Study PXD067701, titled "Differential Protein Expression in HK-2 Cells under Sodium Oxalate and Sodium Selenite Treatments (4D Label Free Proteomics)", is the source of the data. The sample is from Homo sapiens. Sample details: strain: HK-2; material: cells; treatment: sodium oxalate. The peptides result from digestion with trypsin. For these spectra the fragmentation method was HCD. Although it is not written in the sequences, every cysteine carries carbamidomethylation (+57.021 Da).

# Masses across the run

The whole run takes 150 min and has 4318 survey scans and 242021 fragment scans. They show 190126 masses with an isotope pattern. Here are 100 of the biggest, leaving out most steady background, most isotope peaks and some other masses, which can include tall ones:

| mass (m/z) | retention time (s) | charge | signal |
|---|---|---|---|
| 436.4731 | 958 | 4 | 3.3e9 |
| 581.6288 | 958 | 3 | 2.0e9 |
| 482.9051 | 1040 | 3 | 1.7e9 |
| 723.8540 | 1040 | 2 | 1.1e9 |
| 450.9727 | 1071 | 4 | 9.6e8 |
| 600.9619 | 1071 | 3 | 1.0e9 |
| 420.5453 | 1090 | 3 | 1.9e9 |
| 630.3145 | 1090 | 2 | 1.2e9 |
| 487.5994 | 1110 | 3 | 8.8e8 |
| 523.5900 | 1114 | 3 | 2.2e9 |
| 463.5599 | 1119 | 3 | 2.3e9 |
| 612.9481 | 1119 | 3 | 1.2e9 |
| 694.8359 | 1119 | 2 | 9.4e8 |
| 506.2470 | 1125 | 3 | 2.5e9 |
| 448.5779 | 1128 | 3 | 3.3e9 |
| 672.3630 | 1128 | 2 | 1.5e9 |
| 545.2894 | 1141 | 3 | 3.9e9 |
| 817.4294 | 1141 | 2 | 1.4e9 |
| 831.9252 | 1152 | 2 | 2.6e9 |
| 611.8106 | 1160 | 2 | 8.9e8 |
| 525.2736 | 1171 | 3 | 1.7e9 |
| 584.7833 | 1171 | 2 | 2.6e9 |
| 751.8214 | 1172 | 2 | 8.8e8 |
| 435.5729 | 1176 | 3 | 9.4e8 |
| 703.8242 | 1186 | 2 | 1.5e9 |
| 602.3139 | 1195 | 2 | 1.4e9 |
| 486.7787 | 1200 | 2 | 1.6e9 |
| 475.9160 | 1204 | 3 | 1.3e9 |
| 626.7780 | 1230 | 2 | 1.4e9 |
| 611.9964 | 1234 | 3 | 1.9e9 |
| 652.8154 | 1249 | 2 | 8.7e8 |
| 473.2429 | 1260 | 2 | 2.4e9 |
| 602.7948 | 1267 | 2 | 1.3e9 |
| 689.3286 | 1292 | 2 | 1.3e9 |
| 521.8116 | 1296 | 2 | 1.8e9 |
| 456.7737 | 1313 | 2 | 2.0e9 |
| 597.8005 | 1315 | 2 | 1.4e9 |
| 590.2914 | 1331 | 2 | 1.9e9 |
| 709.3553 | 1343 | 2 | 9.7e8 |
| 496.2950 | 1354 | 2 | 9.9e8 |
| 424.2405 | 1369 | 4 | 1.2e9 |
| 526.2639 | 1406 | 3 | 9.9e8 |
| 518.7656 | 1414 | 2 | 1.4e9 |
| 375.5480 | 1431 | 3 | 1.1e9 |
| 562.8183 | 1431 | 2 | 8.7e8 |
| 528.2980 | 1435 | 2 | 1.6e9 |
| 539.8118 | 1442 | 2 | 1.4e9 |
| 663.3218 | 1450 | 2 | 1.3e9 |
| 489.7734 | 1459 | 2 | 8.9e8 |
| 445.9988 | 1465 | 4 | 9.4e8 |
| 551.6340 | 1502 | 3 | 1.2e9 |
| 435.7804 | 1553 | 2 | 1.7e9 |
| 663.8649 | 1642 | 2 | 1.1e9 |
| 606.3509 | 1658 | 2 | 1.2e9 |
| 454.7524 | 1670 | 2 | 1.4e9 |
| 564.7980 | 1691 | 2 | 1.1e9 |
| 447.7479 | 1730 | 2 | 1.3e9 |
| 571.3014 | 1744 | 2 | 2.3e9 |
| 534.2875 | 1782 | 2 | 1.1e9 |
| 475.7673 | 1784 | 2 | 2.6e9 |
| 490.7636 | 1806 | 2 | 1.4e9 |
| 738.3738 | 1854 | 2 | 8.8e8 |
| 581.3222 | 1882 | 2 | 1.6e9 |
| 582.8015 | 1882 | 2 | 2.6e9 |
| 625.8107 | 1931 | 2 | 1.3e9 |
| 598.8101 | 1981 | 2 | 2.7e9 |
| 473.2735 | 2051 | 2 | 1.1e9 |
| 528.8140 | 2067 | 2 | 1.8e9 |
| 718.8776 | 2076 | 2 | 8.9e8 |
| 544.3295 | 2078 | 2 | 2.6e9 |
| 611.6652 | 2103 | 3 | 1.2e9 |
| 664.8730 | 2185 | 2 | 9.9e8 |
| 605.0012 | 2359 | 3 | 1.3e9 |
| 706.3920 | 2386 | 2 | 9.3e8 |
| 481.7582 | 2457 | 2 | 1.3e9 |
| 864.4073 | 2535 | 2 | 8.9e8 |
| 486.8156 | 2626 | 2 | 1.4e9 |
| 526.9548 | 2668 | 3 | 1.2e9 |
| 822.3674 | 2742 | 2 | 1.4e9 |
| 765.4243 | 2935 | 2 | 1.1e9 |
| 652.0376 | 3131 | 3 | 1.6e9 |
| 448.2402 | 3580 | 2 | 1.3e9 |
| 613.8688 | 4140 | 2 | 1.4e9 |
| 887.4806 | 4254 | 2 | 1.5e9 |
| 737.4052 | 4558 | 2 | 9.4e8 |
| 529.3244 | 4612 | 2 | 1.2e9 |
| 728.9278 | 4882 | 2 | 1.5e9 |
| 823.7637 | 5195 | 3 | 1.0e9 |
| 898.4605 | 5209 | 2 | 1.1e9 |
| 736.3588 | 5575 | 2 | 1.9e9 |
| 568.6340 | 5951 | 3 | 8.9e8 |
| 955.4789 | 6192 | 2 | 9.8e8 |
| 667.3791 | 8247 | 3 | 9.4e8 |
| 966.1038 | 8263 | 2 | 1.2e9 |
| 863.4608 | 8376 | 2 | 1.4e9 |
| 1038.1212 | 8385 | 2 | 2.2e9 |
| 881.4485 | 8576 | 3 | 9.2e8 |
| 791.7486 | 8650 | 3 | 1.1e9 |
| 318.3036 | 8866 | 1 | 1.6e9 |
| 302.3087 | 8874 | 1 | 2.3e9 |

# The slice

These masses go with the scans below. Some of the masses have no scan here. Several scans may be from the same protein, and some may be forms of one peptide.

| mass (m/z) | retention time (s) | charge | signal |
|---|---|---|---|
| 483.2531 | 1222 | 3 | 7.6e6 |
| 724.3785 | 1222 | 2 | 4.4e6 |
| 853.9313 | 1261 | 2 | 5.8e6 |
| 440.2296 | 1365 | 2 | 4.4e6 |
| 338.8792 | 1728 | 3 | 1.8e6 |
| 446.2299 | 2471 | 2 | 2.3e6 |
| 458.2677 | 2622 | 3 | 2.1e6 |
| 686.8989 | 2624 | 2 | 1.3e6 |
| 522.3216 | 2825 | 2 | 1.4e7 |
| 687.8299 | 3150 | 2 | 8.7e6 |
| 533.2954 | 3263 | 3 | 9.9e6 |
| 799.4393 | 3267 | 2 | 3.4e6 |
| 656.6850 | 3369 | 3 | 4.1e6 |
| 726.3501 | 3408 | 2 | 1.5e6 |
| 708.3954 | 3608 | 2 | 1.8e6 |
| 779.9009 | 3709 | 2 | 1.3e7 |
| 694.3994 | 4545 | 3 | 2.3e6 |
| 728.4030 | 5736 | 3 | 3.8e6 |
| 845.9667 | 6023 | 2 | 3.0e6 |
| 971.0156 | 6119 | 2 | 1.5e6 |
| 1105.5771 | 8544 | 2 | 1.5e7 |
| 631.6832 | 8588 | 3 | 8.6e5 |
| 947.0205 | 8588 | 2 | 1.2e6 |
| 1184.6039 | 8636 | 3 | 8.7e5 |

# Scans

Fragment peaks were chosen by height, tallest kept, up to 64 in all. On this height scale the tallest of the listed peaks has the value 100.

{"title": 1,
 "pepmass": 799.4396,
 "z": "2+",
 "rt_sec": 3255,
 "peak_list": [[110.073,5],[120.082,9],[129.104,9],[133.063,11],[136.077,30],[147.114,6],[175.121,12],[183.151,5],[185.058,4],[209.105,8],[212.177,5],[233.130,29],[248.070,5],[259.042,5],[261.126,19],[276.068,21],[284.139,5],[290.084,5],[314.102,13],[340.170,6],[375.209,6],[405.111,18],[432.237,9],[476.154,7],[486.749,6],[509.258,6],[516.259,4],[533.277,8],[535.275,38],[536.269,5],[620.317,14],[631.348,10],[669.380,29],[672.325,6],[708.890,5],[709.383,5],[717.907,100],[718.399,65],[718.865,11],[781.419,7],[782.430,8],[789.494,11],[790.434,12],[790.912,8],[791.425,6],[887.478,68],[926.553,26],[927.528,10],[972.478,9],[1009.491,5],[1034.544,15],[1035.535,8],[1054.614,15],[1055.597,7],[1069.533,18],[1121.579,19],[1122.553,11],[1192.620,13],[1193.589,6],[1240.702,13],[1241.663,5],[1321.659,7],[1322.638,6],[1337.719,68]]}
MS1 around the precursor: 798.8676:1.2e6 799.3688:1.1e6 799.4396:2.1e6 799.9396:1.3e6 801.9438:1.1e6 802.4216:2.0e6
Proposed sequence: YPPWQHTTLSVLR
Confidence: 99%
From: Leucine--tRNA ligase, cytoplasmic (LARS1, Q9P2J5)
Ion assignments:
| m/z | ion |
|---|---|
| 110.07 | imm H |
| 136.08 | imm Y |
| 175.12 | y1 |
| 233.13 | a2 |
| 261.13 | b2 |
| 340.17 | b3-H2O |
| 509.26 | internal-PPWQ |
| 669.38 | y11++ |
| 672.33 | b5 |
| 708.89 | y12-H2O++ |
| 709.38 | y12-NH3++ |
| 717.91 | y12++ |
| 789.49 | y7 |
| 790.43 | precursor-H2O++ |
| 790.91 | precursor-NH3++ |
| 926.55 | y8 |
| 1054.61 | y9 |
| 1193.59 | b10-H2O |
| 1240.70 | y10 |

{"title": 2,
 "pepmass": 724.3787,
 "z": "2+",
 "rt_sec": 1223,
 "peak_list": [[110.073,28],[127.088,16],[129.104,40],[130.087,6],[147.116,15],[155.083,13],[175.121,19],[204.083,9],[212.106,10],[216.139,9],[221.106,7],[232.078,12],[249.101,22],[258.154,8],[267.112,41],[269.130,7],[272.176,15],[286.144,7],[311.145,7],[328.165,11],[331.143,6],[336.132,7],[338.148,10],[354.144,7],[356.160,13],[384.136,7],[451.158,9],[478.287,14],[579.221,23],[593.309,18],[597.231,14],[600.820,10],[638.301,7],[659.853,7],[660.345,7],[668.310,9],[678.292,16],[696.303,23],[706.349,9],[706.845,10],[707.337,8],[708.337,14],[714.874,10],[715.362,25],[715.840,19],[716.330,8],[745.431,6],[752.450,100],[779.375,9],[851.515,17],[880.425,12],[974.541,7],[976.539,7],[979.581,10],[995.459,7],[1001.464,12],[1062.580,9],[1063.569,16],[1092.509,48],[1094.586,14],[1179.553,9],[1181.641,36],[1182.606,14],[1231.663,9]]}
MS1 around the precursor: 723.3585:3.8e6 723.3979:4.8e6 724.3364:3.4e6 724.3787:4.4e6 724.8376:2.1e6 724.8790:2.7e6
Proposed sequence: EHSDQVPVGNIPR
Confidence: 99%
From: DNA replication licensing factor MCM7 (MCM7, P33993)
Ion assignments:
| m/z | ion |
|---|---|
| 110.07 | imm H |
| 175.12 | y1 |
| 249.10 | b2-H2O |
| 267.11 | b2 |
| 272.18 | y2 |
| 336.13 | b3-H2O |
| 354.14 | b3 |
| 451.16 | b4-H2O |
| 579.22 | b5-H2O |
| 597.23 | b5 |
| 659.85 | y12++ |
| 668.31 | a6 |
| 678.29 | b6-H2O |
| 696.30 | b6 |
| 715.36 | precursor-H2O++ |
| 752.45 | y7 |
| 851.52 | y8 |
| 979.58 | y9 |
| 1181.64 | y11 |

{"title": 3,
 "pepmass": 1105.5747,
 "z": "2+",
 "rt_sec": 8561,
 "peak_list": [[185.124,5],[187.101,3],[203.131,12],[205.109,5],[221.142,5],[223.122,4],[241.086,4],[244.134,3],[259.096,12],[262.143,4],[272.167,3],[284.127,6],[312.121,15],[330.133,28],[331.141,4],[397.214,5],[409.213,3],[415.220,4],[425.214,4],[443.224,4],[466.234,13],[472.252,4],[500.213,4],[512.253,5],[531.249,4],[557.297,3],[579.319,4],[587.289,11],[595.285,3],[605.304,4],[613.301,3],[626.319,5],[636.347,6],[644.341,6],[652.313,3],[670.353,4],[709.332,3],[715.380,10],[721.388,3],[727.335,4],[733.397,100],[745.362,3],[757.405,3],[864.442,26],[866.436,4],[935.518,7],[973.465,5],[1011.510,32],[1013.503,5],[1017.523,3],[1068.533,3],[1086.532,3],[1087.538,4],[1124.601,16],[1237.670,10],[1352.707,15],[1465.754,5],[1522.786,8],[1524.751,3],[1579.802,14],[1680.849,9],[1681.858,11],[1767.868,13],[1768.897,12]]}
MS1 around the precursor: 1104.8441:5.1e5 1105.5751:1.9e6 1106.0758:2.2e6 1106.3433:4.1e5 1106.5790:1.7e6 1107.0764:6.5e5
Proposed sequence: EEALSTGGLDLIFMPGLGFDK
Confidence: 99%
From: 5-formyltetrahydrofolate cyclo-ligase (MTHFS, P49914)
Ion assignments:
| m/z | ion |
|---|---|
| 241.09 | b2-H2O |
| 244.13 | y2-H2O |
| 259.10 | b2 |
| 262.14 | y2 |
| 312.12 | b3-H2O |
| 330.13 | b3 |
| 409.21 | y3 |
| 415.22 | a4 |
| 425.21 | b4-H2O |
| 443.22 | b4 |
| 466.23 | y4 |
| 579.32 | y5 |
| 587.29 | internal-PGLGFD |
| 613.30 | b6-H2O |
| 636.35 | y6 |
| 715.38 | y7-H2O |
| 727.34 | b8-H2O |
| 733.40 | y7 |
| 864.44 | y8 |
| 973.47 | b10 |
| 1011.51 | y9 |
| 1068.53 | b11-H2O |
| 1086.53 | b11 |
| 1087.54 | b11 isotope |
| 1124.60 | y10 |
| 1237.67 | y11 |
| 1352.71 | y12 |
| 1465.75 | y13 |
| 1522.79 | y14 |
| 1579.80 | y15 |
| 1680.85 | y16 |
| 1681.86 | y16 isotope |
| 1767.87 | y17 |

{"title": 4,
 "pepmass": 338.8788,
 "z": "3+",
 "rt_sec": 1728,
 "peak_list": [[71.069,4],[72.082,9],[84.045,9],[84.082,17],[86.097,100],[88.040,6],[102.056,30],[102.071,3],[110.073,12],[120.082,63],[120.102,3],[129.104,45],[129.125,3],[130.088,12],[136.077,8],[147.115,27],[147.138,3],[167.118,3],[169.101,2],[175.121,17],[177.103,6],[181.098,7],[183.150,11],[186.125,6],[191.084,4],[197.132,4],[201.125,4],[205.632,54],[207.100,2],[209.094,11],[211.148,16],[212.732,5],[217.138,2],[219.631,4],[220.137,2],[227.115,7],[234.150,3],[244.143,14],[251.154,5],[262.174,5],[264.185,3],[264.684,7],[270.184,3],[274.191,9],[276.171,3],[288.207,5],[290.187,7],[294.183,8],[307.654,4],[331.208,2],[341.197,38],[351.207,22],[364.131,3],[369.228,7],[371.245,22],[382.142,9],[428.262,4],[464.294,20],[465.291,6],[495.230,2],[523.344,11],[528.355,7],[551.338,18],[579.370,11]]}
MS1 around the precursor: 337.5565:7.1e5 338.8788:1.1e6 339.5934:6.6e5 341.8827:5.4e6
Proposed sequence: SRPPLLGFK
Confidence: 99%
From: Ubiquitin-protein ligase E3C (UBE3C, Q15386)
Ion assignments:
| m/z | ion |
|---|---|
| 84.08 | imm K-NH3 |
| 86.10 | imm L/I |
| 120.08 | imm F |
| 129.10 | y1-H2O |
| 130.09 | y1-NH3 |
| 147.12 | y1 |
| 183.15 | internal-PL-CO |
| 211.15 | internal-PL |
| 219.63 | b4++ |
| 227.12 | b2-NH3 |
| 244.14 | b2 |
| 276.17 | b5++ |
| 294.18 | y2 |
| 341.20 | b3 |
| 351.21 | y3 |
| 464.29 | y4 |
| 523.34 | a5 |
| 551.34 | b5 |

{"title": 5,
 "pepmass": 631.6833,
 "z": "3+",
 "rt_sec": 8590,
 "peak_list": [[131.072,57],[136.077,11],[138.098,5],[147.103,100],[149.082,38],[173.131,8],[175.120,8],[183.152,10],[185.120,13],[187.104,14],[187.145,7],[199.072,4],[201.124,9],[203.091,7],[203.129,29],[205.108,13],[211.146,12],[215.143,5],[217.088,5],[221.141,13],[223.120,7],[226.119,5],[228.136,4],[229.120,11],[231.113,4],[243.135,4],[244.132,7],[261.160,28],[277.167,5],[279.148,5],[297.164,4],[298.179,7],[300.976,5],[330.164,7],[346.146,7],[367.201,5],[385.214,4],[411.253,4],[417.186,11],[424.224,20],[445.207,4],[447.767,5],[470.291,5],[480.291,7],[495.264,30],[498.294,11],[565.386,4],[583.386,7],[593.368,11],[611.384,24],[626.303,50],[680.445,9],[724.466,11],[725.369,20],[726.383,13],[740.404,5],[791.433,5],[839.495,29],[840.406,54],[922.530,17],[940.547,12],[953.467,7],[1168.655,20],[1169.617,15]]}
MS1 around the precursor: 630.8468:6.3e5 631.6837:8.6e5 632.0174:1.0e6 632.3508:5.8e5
Proposed sequence: LPLSSILDTLDVMAYNK
Confidence: 99%
From: Beta-hexosaminidase subunit alpha (HEXA, P06865)
Ion assignments:
| m/z | ion |
|---|---|
| 136.08 | imm Y |
| 173.13 | internal-LS-CO |
| 183.15 | a2 |
| 187.15 | internal-TL-CO |
| 201.12 | internal-LS |
| 211.15 | b2 |
| 215.14 | internal-TL |
| 229.12 | internal-LD |
| 244.13 | y2-NH3 |
| 261.16 | y2 |
| 298.18 | internal-PLS |
| 346.15 | internal-DVM |
| 385.21 | internal-PLSS |
| 417.19 | internal-DVMA |
| 424.22 | y3 |
| 480.29 | b5-H2O |
| 495.26 | y4 |
| 498.29 | b5 |
| 583.39 | a6 |
| 593.37 | b6-H2O |
| 611.38 | b6 |
| 626.30 | y5 |
| 724.47 | b7 |
| 725.37 | y6 |
| 839.50 | b8 |
| 840.41 | y7 |
| 922.53 | b9-H2O |
| 940.55 | b9 |
| 953.47 | y8 |
| 1168.66 | b11 |

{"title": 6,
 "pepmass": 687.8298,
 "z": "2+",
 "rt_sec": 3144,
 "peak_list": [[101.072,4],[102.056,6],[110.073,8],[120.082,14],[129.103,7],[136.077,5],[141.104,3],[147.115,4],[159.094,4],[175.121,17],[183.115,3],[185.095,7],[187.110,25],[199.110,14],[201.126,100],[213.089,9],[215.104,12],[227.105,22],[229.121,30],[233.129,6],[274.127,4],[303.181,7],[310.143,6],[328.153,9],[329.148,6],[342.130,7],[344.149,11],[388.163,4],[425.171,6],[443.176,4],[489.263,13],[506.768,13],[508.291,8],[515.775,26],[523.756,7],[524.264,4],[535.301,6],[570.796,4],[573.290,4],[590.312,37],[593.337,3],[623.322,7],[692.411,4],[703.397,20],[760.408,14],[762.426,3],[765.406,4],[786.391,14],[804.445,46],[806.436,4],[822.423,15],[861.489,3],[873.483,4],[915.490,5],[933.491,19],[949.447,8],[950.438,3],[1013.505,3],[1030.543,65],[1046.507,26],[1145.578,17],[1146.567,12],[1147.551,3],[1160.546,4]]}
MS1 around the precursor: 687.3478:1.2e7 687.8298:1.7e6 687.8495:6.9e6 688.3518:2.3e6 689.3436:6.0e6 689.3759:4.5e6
Proposed sequence: DVNPYYDSFVR
Confidence: 99%
From: Leucine--tRNA ligase, cytoplasmic (LARS1, Q9P2J5)
Ion assignments:
| m/z | ion |
|---|---|
| 120.08 | imm F |
| 136.08 | imm Y |
| 175.12 | y1 |
| 187.11 | a2 |
| 215.10 | b2 |
| 329.15 | b3 |
| 508.29 | y4 |
| 523.76 | y8++ |
| 623.32 | y5 |
| 786.39 | y6 |
| 949.45 | y7 |
| 1046.51 | y8 |
| 1160.55 | y9 |

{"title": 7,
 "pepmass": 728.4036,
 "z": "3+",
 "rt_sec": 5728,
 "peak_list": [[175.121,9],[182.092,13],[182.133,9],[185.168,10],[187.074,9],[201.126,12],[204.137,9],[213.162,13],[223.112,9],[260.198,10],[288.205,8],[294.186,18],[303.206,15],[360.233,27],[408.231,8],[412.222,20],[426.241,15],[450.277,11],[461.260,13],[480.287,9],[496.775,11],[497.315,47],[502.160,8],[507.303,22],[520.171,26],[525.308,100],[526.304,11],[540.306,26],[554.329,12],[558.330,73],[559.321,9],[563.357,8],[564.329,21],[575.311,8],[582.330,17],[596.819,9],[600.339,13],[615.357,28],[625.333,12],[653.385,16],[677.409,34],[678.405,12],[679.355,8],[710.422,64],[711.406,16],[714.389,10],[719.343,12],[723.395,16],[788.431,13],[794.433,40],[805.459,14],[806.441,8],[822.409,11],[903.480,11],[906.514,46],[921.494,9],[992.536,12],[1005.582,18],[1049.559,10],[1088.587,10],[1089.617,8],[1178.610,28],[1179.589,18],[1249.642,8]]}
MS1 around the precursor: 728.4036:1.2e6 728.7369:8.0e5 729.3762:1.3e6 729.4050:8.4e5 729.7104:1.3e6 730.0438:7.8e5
Proposed sequence: VGFHVLGPNAGEVTQGFAAALK
Confidence: 90%
From: Thioredoxin reductase 1, cytoplasmic (TXNRD1, Q16881)
Ion assignments:
| m/z | ion |
|---|---|
| 260.20 | y2 |
| 461.26 | b9++ |
| 496.78 | b10++ |
| 540.31 | b5 |
| 653.39 | b6 |
| 677.41 | y7 |
| 788.43 | y8-NH3 |
| 805.46 | y8 |
| 903.48 | b9-H2O |
| 906.51 | y9 |
| 921.49 | b9 |
| 992.54 | b10 |
| 1005.58 | y10 |
| 1049.56 | b11 |
| 1178.61 | b12 |

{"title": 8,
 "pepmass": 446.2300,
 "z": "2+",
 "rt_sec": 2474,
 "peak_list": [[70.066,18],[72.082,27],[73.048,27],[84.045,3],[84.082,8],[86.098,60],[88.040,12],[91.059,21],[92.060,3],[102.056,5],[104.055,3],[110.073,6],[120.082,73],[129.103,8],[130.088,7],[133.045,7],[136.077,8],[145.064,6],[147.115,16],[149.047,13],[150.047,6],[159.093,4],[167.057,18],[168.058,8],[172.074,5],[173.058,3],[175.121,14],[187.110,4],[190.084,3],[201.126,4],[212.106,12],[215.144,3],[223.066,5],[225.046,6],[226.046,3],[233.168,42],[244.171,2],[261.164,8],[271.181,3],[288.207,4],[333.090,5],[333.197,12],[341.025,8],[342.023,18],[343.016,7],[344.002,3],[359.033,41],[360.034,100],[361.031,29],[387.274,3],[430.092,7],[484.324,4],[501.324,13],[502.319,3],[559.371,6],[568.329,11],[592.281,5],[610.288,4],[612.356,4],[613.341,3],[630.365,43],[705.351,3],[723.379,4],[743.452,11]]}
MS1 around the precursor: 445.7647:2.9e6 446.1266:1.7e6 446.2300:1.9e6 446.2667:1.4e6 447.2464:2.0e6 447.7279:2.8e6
Proposed sequence: unassigned

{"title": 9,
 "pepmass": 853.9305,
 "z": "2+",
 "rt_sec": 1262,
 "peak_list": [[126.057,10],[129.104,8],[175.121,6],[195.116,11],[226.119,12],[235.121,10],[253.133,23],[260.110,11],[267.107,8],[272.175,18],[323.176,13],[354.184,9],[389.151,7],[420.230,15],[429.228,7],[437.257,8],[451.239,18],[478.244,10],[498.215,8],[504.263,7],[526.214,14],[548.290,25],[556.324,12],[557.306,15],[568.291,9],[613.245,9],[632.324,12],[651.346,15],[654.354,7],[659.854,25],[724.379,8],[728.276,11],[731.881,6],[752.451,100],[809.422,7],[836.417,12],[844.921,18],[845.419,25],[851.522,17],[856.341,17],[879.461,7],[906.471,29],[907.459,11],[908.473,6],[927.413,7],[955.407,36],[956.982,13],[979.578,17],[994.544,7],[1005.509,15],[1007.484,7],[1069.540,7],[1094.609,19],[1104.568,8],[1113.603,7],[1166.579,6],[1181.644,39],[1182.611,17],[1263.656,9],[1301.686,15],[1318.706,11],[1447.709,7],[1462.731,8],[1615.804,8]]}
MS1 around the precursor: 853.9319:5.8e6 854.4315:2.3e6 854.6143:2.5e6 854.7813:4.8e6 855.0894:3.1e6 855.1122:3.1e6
Relative to scan 2, this peptide measures about 259.10 Da heavier. Shared peaks include scan 2's y1, y2, y7, y8, y9, y11 and y12++. Moved by the same mass: scan 2's b2 to 526.21 (b4 here), b3 to 613.25 (b5 here), b5 to 856.34 (b7 here), b6 to 955.41 (b8 here).
Proposed sequence: MQEHSDQVPVGNIPR
Confidence: 99%
From: DNA replication licensing factor MCM7 (MCM7, P33993)
Ion assignments:
| m/z | ion |
|---|---|
| 175.12 | y1 |
| 260.11 | b2 |
| 272.18 | y2 |
| 389.15 | b3 |
| 526.21 | b4 |
| 556.32 | y5 |
| 613.25 | b5 |
| 651.35 | y12-NH3++ |
| 659.85 | y12++ |
| 724.38 | y13++ |
| 728.28 | b6 |
| 752.45 | y7 |
| 844.92 | precursor-H2O++ |
| 845.42 | precursor-NH3++ |
| 851.52 | y8 |
| 856.34 | b7 |
| 927.41 | a8 |
| 955.41 | b8 |
| 979.58 | y9 |
| 1094.61 | y10 |
| 1181.64 | y11 |
| 1301.69 | y12-NH3 |
| 1318.71 | y12 |

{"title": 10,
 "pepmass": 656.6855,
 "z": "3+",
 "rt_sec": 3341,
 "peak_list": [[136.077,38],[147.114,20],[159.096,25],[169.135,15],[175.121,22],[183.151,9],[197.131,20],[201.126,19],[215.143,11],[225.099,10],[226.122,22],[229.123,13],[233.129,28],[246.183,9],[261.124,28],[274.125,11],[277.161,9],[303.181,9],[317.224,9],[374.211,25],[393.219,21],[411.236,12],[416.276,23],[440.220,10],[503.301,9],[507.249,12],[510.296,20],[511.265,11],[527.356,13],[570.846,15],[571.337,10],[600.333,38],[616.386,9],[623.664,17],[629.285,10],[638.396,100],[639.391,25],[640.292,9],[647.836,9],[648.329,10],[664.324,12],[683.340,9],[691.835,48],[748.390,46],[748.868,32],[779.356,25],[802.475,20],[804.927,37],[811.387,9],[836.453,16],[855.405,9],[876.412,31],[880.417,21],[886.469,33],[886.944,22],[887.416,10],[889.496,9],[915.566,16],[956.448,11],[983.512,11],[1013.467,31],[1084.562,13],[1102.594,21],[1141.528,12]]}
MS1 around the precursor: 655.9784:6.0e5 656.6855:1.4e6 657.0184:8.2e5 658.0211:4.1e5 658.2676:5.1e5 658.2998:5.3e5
Proposed sequence: VPYLIAGIQHGCQDIGAR
Confidence: 90%
From: Inosine-5'-monophosphate dehydrogenase 1 (IMPDH1, P20839)
Ion assignments:
| m/z | ion |
|---|---|
| 136.08 | imm Y |
| 169.14 | a2 |
| 175.12 | y1 |
| 197.13 | b2 |
| 303.18 | y3 |
| 374.21 | internal-PYL |
| 623.66 | y17+++ |
| 639.39 | b6-H2O |
| 691.84 | y13++ |
| 748.39 | y14++ |
| 804.93 | y15++ |
| 876.41 | y8 |
| 1013.47 | y9 |
| 1141.53 | y10 |

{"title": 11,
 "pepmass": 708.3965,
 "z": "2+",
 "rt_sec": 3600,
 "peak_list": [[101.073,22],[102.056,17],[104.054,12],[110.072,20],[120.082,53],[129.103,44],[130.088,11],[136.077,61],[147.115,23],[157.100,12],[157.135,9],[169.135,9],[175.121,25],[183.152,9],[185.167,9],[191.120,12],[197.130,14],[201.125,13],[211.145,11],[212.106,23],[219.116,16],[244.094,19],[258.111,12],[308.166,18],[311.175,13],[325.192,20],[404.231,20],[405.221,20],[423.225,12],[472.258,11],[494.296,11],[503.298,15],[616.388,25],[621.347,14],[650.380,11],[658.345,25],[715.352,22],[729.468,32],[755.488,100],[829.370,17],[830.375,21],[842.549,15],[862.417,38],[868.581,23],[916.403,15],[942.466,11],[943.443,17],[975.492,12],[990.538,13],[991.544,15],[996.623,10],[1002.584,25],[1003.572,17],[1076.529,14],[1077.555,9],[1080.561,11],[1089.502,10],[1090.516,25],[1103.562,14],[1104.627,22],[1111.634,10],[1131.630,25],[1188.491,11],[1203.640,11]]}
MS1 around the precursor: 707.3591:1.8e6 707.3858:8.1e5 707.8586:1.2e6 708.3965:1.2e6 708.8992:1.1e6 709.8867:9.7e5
Proposed sequence: GVQECILLVTQR
Confidence: 99%
From: Rho guanine nucleotide exchange factor 2 (ARHGEF2, Q92974) (or a close relative)
Ion assignments:
| m/z | ion |
|---|---|
| 101.07 | imm Q |
| 102.06 | imm E |
| 129.10 | a2 |
| 157.10 | b2 |
| 175.12 | y1 |
| 404.23 | y3 |
| 503.30 | y4 |
| 616.39 | y5 |
| 621.35 | y10-H2O++ |
| 729.47 | y6 |
| 842.55 | y7 |
| 1002.58 | y8 |
| 1131.63 | y9 |

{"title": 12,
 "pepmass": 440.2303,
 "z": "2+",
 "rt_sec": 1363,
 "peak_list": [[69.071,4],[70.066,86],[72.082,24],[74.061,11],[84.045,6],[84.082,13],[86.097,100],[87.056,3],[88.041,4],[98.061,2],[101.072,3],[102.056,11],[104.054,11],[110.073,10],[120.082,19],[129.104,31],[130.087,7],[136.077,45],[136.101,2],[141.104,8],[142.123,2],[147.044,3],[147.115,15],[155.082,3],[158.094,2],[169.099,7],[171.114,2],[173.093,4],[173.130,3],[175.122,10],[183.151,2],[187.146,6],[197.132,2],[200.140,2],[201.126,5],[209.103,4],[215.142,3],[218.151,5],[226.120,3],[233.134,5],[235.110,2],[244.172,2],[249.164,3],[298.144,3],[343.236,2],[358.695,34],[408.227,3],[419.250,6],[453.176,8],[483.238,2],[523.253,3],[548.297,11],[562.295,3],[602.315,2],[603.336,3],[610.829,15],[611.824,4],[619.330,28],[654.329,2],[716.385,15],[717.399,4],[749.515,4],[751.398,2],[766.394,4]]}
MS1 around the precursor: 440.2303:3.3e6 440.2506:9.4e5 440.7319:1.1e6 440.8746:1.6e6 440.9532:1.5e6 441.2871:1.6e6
Proposed sequence: YPAELMR
Confidence: 98%
From: DNA replication licensing factor MCM7 (MCM7, P33993)
Ion assignments:
| m/z | ion |
|---|---|
| 70.07 | imm P |
| 84.05 | imm E-H2O |
| 86.10 | imm L/I |
| 102.06 | imm E |
| 104.05 | imm M |
| 136.08 | imm Y |
| 141.10 | internal-PA-CO |
| 158.09 | y1-NH3 |
| 169.10 | internal-PA |
| 175.12 | y1 |
| 233.13 | a2 |
| 298.14 | internal-PAE |
| 358.70 | y6++ |
| 419.25 | y3 |
| 548.30 | y4 |
| 602.32 | y5-NH3 |
| 619.33 | y5 |
| 716.39 | y6 |

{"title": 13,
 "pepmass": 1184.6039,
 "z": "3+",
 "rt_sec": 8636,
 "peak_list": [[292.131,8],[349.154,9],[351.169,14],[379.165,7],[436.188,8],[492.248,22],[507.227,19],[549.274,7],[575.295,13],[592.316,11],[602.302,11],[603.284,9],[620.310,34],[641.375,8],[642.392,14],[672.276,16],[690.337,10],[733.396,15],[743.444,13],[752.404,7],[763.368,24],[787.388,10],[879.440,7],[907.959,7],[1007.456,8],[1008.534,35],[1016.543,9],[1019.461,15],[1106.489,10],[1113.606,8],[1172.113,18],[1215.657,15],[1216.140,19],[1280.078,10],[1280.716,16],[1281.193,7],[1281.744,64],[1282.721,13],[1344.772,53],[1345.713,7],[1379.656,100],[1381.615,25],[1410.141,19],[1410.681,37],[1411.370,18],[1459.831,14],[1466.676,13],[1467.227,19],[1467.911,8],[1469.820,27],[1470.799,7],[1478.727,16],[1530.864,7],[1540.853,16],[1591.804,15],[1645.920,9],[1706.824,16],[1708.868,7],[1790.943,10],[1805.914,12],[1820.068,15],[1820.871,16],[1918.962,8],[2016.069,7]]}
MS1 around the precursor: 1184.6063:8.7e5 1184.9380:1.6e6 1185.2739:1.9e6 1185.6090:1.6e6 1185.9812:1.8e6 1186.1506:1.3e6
Proposed sequence: unassigned

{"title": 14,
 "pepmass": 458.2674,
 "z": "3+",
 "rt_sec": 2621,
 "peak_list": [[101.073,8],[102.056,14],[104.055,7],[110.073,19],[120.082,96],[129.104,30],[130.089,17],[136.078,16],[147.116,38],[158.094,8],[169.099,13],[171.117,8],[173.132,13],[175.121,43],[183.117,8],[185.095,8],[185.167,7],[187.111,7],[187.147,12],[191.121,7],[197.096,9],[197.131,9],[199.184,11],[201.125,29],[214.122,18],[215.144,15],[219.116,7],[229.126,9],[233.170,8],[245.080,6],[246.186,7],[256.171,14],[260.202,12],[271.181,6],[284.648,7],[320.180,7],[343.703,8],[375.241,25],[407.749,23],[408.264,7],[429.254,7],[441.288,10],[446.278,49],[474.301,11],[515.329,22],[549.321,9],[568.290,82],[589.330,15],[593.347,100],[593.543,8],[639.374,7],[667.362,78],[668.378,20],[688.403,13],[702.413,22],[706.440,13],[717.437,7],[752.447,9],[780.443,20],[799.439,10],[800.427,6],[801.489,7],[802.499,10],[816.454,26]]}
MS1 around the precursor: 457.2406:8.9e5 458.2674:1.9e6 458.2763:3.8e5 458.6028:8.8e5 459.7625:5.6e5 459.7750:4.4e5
Proposed sequence: QRPADVIFATVR
Confidence: 99%
From: DNA replication licensing factor MCM7 (MCM7, P33993)
Ion assignments:
| m/z | ion |
|---|---|
| 101.07 | a1 |
| 120.08 | imm F |
| 158.09 | y1-NH3 |
| 169.10 | internal-PA |
| 173.13 | internal-TV-CO |
| 175.12 | y1 |
| 183.12 | internal-TV-H2O |
| 191.12 | internal-FA-CO |
| 201.13 | internal-TV |
| 219.12 | internal-FA |
| 284.65 | b5++ |
| 375.24 | y3 |
| 429.25 | y4-NH3 |
| 446.28 | y4 |
| 568.29 | b5 |
| 593.35 | y5 |
| 667.36 | b6 |
| 706.44 | y6 |
| 752.45 | a7 |
| 780.44 | b7 |

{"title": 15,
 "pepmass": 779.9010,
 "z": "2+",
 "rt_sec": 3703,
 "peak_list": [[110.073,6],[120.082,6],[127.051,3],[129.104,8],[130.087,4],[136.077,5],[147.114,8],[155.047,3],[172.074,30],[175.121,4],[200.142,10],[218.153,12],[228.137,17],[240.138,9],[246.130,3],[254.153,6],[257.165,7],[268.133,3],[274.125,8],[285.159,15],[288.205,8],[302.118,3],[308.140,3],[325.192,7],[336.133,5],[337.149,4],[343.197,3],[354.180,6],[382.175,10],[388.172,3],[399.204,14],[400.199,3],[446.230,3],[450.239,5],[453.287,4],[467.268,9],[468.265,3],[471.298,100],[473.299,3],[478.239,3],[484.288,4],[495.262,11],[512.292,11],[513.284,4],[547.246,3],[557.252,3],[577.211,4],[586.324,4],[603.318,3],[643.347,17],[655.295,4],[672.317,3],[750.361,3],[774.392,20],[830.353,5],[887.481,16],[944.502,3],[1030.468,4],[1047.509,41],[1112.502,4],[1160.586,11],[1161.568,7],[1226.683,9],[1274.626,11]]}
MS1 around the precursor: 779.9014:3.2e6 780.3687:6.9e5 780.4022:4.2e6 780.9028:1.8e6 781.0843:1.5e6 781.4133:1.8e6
Proposed sequence: GNINICLMGDPGVAK
Confidence: 99%
From: DNA replication licensing factor MCM7 (MCM7, P33993)
Ion assignments:
| m/z | ion |
|---|---|
| 129.10 | y1-H2O |
| 130.09 | y1-NH3 |
| 147.11 | y1 |
| 155.05 | b2-NH3 |
| 172.07 | b2 |
| 200.14 | y2-H2O |
| 218.15 | y2 |
| 228.14 | internal-NI |
| 246.13 | internal-IC-CO |
| 254.15 | internal-PGV |
| 257.17 | a3 |
| 268.13 | b3-NH3 |
| 274.13 | internal-IC |
| 285.16 | b3 |
| 325.19 | internal-PGVA |
| 382.18 | b4-NH3 |
| 388.17 | internal-NIC |
| 399.20 | b4 |
| 471.30 | y5 |
| 495.26 | b5-NH3 |
| 512.29 | b5 |
| 586.32 | y6 |
| 643.35 | y7 |
| 655.30 | b6-NH3 |
| 672.32 | b6 |
| 774.39 | y8 |
| 887.48 | y9 |
| 1030.47 | y10-NH3 |
| 1047.51 | y10 |
| 1160.59 | y11 |
| 1274.63 | y12 |

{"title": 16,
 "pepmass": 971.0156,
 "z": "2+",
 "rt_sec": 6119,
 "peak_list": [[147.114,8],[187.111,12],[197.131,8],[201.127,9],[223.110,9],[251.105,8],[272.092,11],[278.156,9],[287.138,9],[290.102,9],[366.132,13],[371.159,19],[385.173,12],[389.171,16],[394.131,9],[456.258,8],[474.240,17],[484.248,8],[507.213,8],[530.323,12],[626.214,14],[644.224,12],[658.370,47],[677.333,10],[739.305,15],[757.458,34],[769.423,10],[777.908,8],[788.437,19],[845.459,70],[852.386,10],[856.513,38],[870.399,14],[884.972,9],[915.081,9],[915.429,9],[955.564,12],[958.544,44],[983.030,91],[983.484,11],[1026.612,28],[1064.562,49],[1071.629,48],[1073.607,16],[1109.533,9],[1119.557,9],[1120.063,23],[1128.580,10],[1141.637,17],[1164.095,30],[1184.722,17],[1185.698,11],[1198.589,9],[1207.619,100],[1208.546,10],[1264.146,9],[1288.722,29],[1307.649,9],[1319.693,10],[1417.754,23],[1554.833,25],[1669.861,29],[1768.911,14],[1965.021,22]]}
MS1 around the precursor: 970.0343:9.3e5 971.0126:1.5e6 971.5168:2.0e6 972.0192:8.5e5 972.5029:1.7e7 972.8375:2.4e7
Proposed sequence: SYDYDLIIIGGGSGGLAAAK
Confidence: 99%
From: Thioredoxin reductase 1, cytoplasmic (TXNRD1, Q16881)
Ion assignments:
| m/z | ion |
|---|---|
| 147.11 | y1 |
| 201.13 | y2-NH3 |
| 223.11 | a2 |
| 251.11 | b2 |
| 366.13 | b3 |
| 394.13 | internal-DYD |
| 507.21 | internal-DYDL |
| 626.21 | b5-H2O |
| 644.22 | b5 |
| 739.31 | b6-H2O |
| 788.44 | y10 |
| 845.46 | y11 |
| 852.39 | b7-H2O |
| 870.40 | b7 |
| 958.54 | y12 |
| 983.48 | b8 |
| 1071.63 | y13 |
| 1184.72 | y14 |

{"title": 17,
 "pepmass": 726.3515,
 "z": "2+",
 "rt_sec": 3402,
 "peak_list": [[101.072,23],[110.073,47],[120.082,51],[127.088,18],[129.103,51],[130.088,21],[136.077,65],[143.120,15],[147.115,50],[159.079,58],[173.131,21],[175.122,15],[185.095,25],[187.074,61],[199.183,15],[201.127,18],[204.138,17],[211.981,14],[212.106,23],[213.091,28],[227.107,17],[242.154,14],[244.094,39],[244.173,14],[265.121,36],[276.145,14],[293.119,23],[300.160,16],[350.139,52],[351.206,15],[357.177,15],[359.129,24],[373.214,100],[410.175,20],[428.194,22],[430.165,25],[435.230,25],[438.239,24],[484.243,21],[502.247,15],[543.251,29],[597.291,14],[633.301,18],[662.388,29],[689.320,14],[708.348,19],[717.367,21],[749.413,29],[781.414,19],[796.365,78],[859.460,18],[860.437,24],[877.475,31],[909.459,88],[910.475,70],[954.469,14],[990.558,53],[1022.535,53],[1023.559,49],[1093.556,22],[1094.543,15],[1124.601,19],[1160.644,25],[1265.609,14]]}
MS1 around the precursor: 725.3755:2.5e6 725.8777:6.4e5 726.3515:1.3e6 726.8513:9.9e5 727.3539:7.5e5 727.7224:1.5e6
Proposed sequence: DAGDALIYMEPEK
Confidence: 99%
From: Leucine--tRNA ligase, cytoplasmic (LARS1, Q9P2J5)
Ion assignments:
| m/z | ion |
|---|---|
| 129.10 | y1-H2O |
| 130.09 | y1-NH3 |
| 136.08 | imm Y |
| 147.12 | y1 |
| 159.08 | a2 |
| 187.07 | b2 |
| 244.09 | b3 |
| 300.16 | internal-DAL |
| 359.13 | b4 |
| 373.21 | y3 |
| 430.17 | b5 |
| 484.24 | y4-H2O |
| 502.25 | y4 |
| 543.25 | b6 |
| 633.30 | y5 |
| 796.37 | y6 |
| 909.46 | y7 |
| 1022.54 | y8 |
| 1093.56 | y9 |
| 1265.61 | y11 |

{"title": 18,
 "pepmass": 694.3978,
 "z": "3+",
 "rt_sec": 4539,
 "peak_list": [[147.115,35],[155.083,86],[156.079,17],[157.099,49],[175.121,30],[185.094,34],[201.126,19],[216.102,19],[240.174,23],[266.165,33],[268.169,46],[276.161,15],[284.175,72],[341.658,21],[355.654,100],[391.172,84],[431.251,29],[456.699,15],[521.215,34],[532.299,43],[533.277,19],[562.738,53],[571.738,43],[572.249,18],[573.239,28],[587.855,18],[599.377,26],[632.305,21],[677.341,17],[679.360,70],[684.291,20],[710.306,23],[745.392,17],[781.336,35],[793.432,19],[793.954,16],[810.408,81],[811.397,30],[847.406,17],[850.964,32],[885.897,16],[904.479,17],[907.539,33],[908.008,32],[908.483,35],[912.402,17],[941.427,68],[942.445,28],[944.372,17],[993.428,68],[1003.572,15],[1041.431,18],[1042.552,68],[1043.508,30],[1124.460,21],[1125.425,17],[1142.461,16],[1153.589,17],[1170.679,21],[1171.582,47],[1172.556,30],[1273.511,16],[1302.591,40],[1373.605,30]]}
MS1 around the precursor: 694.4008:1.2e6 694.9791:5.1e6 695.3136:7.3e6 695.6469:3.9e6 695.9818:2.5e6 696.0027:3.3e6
Proposed sequence: GPILDNSTLQSEVKPILEK
Confidence: 90%
From: Serine/threonine-protein phosphatase 2A 65 kDa regulatory subunit A alpha isoform (PPP2R1A, P30153)
Ion assignments:
| m/z | ion |
|---|---|
| 147.12 | y1 |
| 155.08 | b2 |
| 240.17 | a3 |
| 268.17 | b3 |
| 276.16 | y2 |
| 599.38 | y5 |
| 679.36 | b7-H2O |
| 850.96 | y15++ |
| 1003.57 | y18-H2O++ |
| 1170.68 | y10 |

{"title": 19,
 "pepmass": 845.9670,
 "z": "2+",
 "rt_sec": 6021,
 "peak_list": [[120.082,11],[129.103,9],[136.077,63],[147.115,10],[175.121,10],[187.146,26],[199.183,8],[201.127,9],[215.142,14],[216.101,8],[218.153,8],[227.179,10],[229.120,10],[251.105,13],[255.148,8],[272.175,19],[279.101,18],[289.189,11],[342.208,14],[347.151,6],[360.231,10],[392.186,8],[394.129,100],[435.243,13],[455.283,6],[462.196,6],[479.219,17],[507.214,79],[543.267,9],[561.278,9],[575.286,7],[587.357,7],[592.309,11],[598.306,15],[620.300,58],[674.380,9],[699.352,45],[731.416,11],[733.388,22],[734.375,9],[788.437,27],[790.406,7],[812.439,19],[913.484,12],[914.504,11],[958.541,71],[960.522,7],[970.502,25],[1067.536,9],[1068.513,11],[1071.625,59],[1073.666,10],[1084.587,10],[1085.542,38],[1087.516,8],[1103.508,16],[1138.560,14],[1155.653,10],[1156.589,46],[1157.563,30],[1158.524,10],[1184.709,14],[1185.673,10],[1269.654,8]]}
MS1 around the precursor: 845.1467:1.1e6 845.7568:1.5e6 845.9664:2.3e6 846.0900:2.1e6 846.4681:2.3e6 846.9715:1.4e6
Against scan 16, the neutral mass is about 250.10 Da lighter. Shared peaks include scan 16's y1, y10, y12, y13 and y14. Moved by the same mass: that scan's b5 to 394.13 (b3 here), b7 to 620.30 (b5 here), b8 to 733.39 (b6 here).
Proposed sequence: DYDLIIIGGGSGGLAAAK
Confidence: 99%
From: Thioredoxin reductase 1, cytoplasmic (TXNRD1, Q16881)
Ion assignments:
| m/z | ion |
|---|---|
| 129.10 | y1-H2O |
| 136.08 | imm Y |
| 147.12 | y1 |
| 199.18 | internal-LI-CO |
| 201.13 | y2-NH3 |
| 218.15 | y2 |
| 227.18 | internal-LI |
| 229.12 | internal-DL |
| 251.11 | a2 |
| 279.10 | b2 |
| 289.19 | y3 |
| 342.21 | internal-DLI |
| 360.23 | y4 |
| 392.19 | internal-YDL |
| 394.13 | b3 |
| 479.22 | a4 |
| 507.21 | b4 |
| 587.36 | y7 |
| 620.30 | b5 |
| 674.38 | y8 |
| 731.42 | y9 |
| 733.39 | b6 |
| 788.44 | y10 |
| 958.54 | y12 |
| 960.52 | b9 |
| 1071.63 | y13 |
| 1184.71 | y14 |

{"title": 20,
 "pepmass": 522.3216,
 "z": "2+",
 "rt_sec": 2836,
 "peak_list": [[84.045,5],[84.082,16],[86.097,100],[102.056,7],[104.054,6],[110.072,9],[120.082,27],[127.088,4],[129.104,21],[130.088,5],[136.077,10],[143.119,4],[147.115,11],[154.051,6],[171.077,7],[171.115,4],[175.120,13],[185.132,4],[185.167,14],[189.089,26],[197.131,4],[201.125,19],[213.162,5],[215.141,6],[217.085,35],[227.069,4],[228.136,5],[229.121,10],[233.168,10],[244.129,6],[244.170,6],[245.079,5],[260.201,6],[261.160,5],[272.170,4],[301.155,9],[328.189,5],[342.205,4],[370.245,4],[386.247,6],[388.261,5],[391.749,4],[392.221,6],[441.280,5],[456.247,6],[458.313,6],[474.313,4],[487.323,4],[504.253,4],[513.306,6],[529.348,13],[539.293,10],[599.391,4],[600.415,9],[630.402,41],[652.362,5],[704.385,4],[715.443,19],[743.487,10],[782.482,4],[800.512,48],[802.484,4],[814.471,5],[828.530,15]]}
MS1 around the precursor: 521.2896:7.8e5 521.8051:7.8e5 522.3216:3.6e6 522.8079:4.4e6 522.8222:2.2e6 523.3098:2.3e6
Proposed sequence: SGVGLTAAVLR
Confidence: 99%
From: DNA replication licensing factor MCM7 (MCM7, P33993)
Ion assignments:
| m/z | ion |
|---|---|
| 86.10 | imm L/I |
| 175.12 | y1 |
| 244.13 | b3 |
| 301.16 | b4 |
| 370.25 | y3-NH3 |
| 391.75 | y8-H2O++ |
| 441.28 | y4-NH3 |
| 458.31 | y4 |
| 513.31 | precursor-H2O++ |
| 529.35 | y5 |
| 630.40 | y6 |
| 743.49 | y7 |
| 782.48 | y8-H2O |
| 800.51 | y8 |

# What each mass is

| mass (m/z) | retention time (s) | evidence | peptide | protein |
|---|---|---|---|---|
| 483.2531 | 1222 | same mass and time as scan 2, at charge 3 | EHSDQVPVGNIPR | MCM7 |
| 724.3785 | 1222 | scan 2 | EHSDQVPVGNIPR | MCM7 |
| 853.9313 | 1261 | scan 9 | MQEHSDQVPVGNIPR | MCM7 |
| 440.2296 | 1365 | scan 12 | YPAELMR | MCM7 |
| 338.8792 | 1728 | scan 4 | SRPPLLGFK | UBE3C |
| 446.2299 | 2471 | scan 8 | no label | - |
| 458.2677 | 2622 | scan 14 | QRPADVIFATVR | MCM7 |
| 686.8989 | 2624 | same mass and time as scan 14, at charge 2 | QRPADVIFATVR | MCM7 |
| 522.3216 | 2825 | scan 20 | SGVGLTAAVLR | MCM7 |
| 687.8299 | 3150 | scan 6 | DVNPYYDSFVR | LARS1 |
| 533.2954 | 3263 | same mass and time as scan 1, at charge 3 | YPPWQHTTLSVLR | LARS1 |
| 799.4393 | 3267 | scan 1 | YPPWQHTTLSVLR | LARS1 |
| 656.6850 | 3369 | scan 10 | VPYLIAGIQHGCQDIGAR | IMPDH1 |
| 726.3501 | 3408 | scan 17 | DAGDALIYMEPEK | LARS1 |
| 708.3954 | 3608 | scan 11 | GVQECILLVTQR | ARHGEF2 (or a close relative) |
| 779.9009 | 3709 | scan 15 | GNINICLMGDPGVAK | MCM7 |
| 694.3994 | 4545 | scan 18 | GPILDNSTLQSEVKPILEK | PPP2R1A |
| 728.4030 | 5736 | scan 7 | VGFHVLGPNAGEVTQGFAAALK | TXNRD1 |
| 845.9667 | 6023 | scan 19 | DYDLIIIGGGSGGLAAAK | TXNRD1 |
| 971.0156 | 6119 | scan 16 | SYDYDLIIIGGGSGGLAAAK | TXNRD1 |
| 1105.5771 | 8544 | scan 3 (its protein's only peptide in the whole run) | EEALSTGGLDLIFMPGLGFDK | MTHFS (rests on one peptide) |
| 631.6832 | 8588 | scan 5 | LPLSSILDTLDVMAYNK | HEXA |
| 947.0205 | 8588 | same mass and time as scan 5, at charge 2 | LPLSSILDTLDVMAYNK | HEXA |
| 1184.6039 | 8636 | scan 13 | no label | - |

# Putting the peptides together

- Scans 1, 6 and 17: 3 peptides of Leucine--tRNA ligase, cytoplasmic (LARS1, Q9P2J5). These scans cover residues 209-219, 500-512 and 944-956 of its 1176 residues.
- Scans 2, 9, 12, 14, 15 and 20: 6 peptides of DNA replication licensing factor MCM7 (MCM7, P33993). These scans cover residues 126-132, 237-251, 373-387, 410-420 and 655-666 of its 719 residues.
- Scans 7, 16 and 19: 3 peptides of Thioredoxin reductase 1, cytoplasmic (TXNRD1, Q16881). These scans cover residues 160-179 and 586-607 of its 649 residues.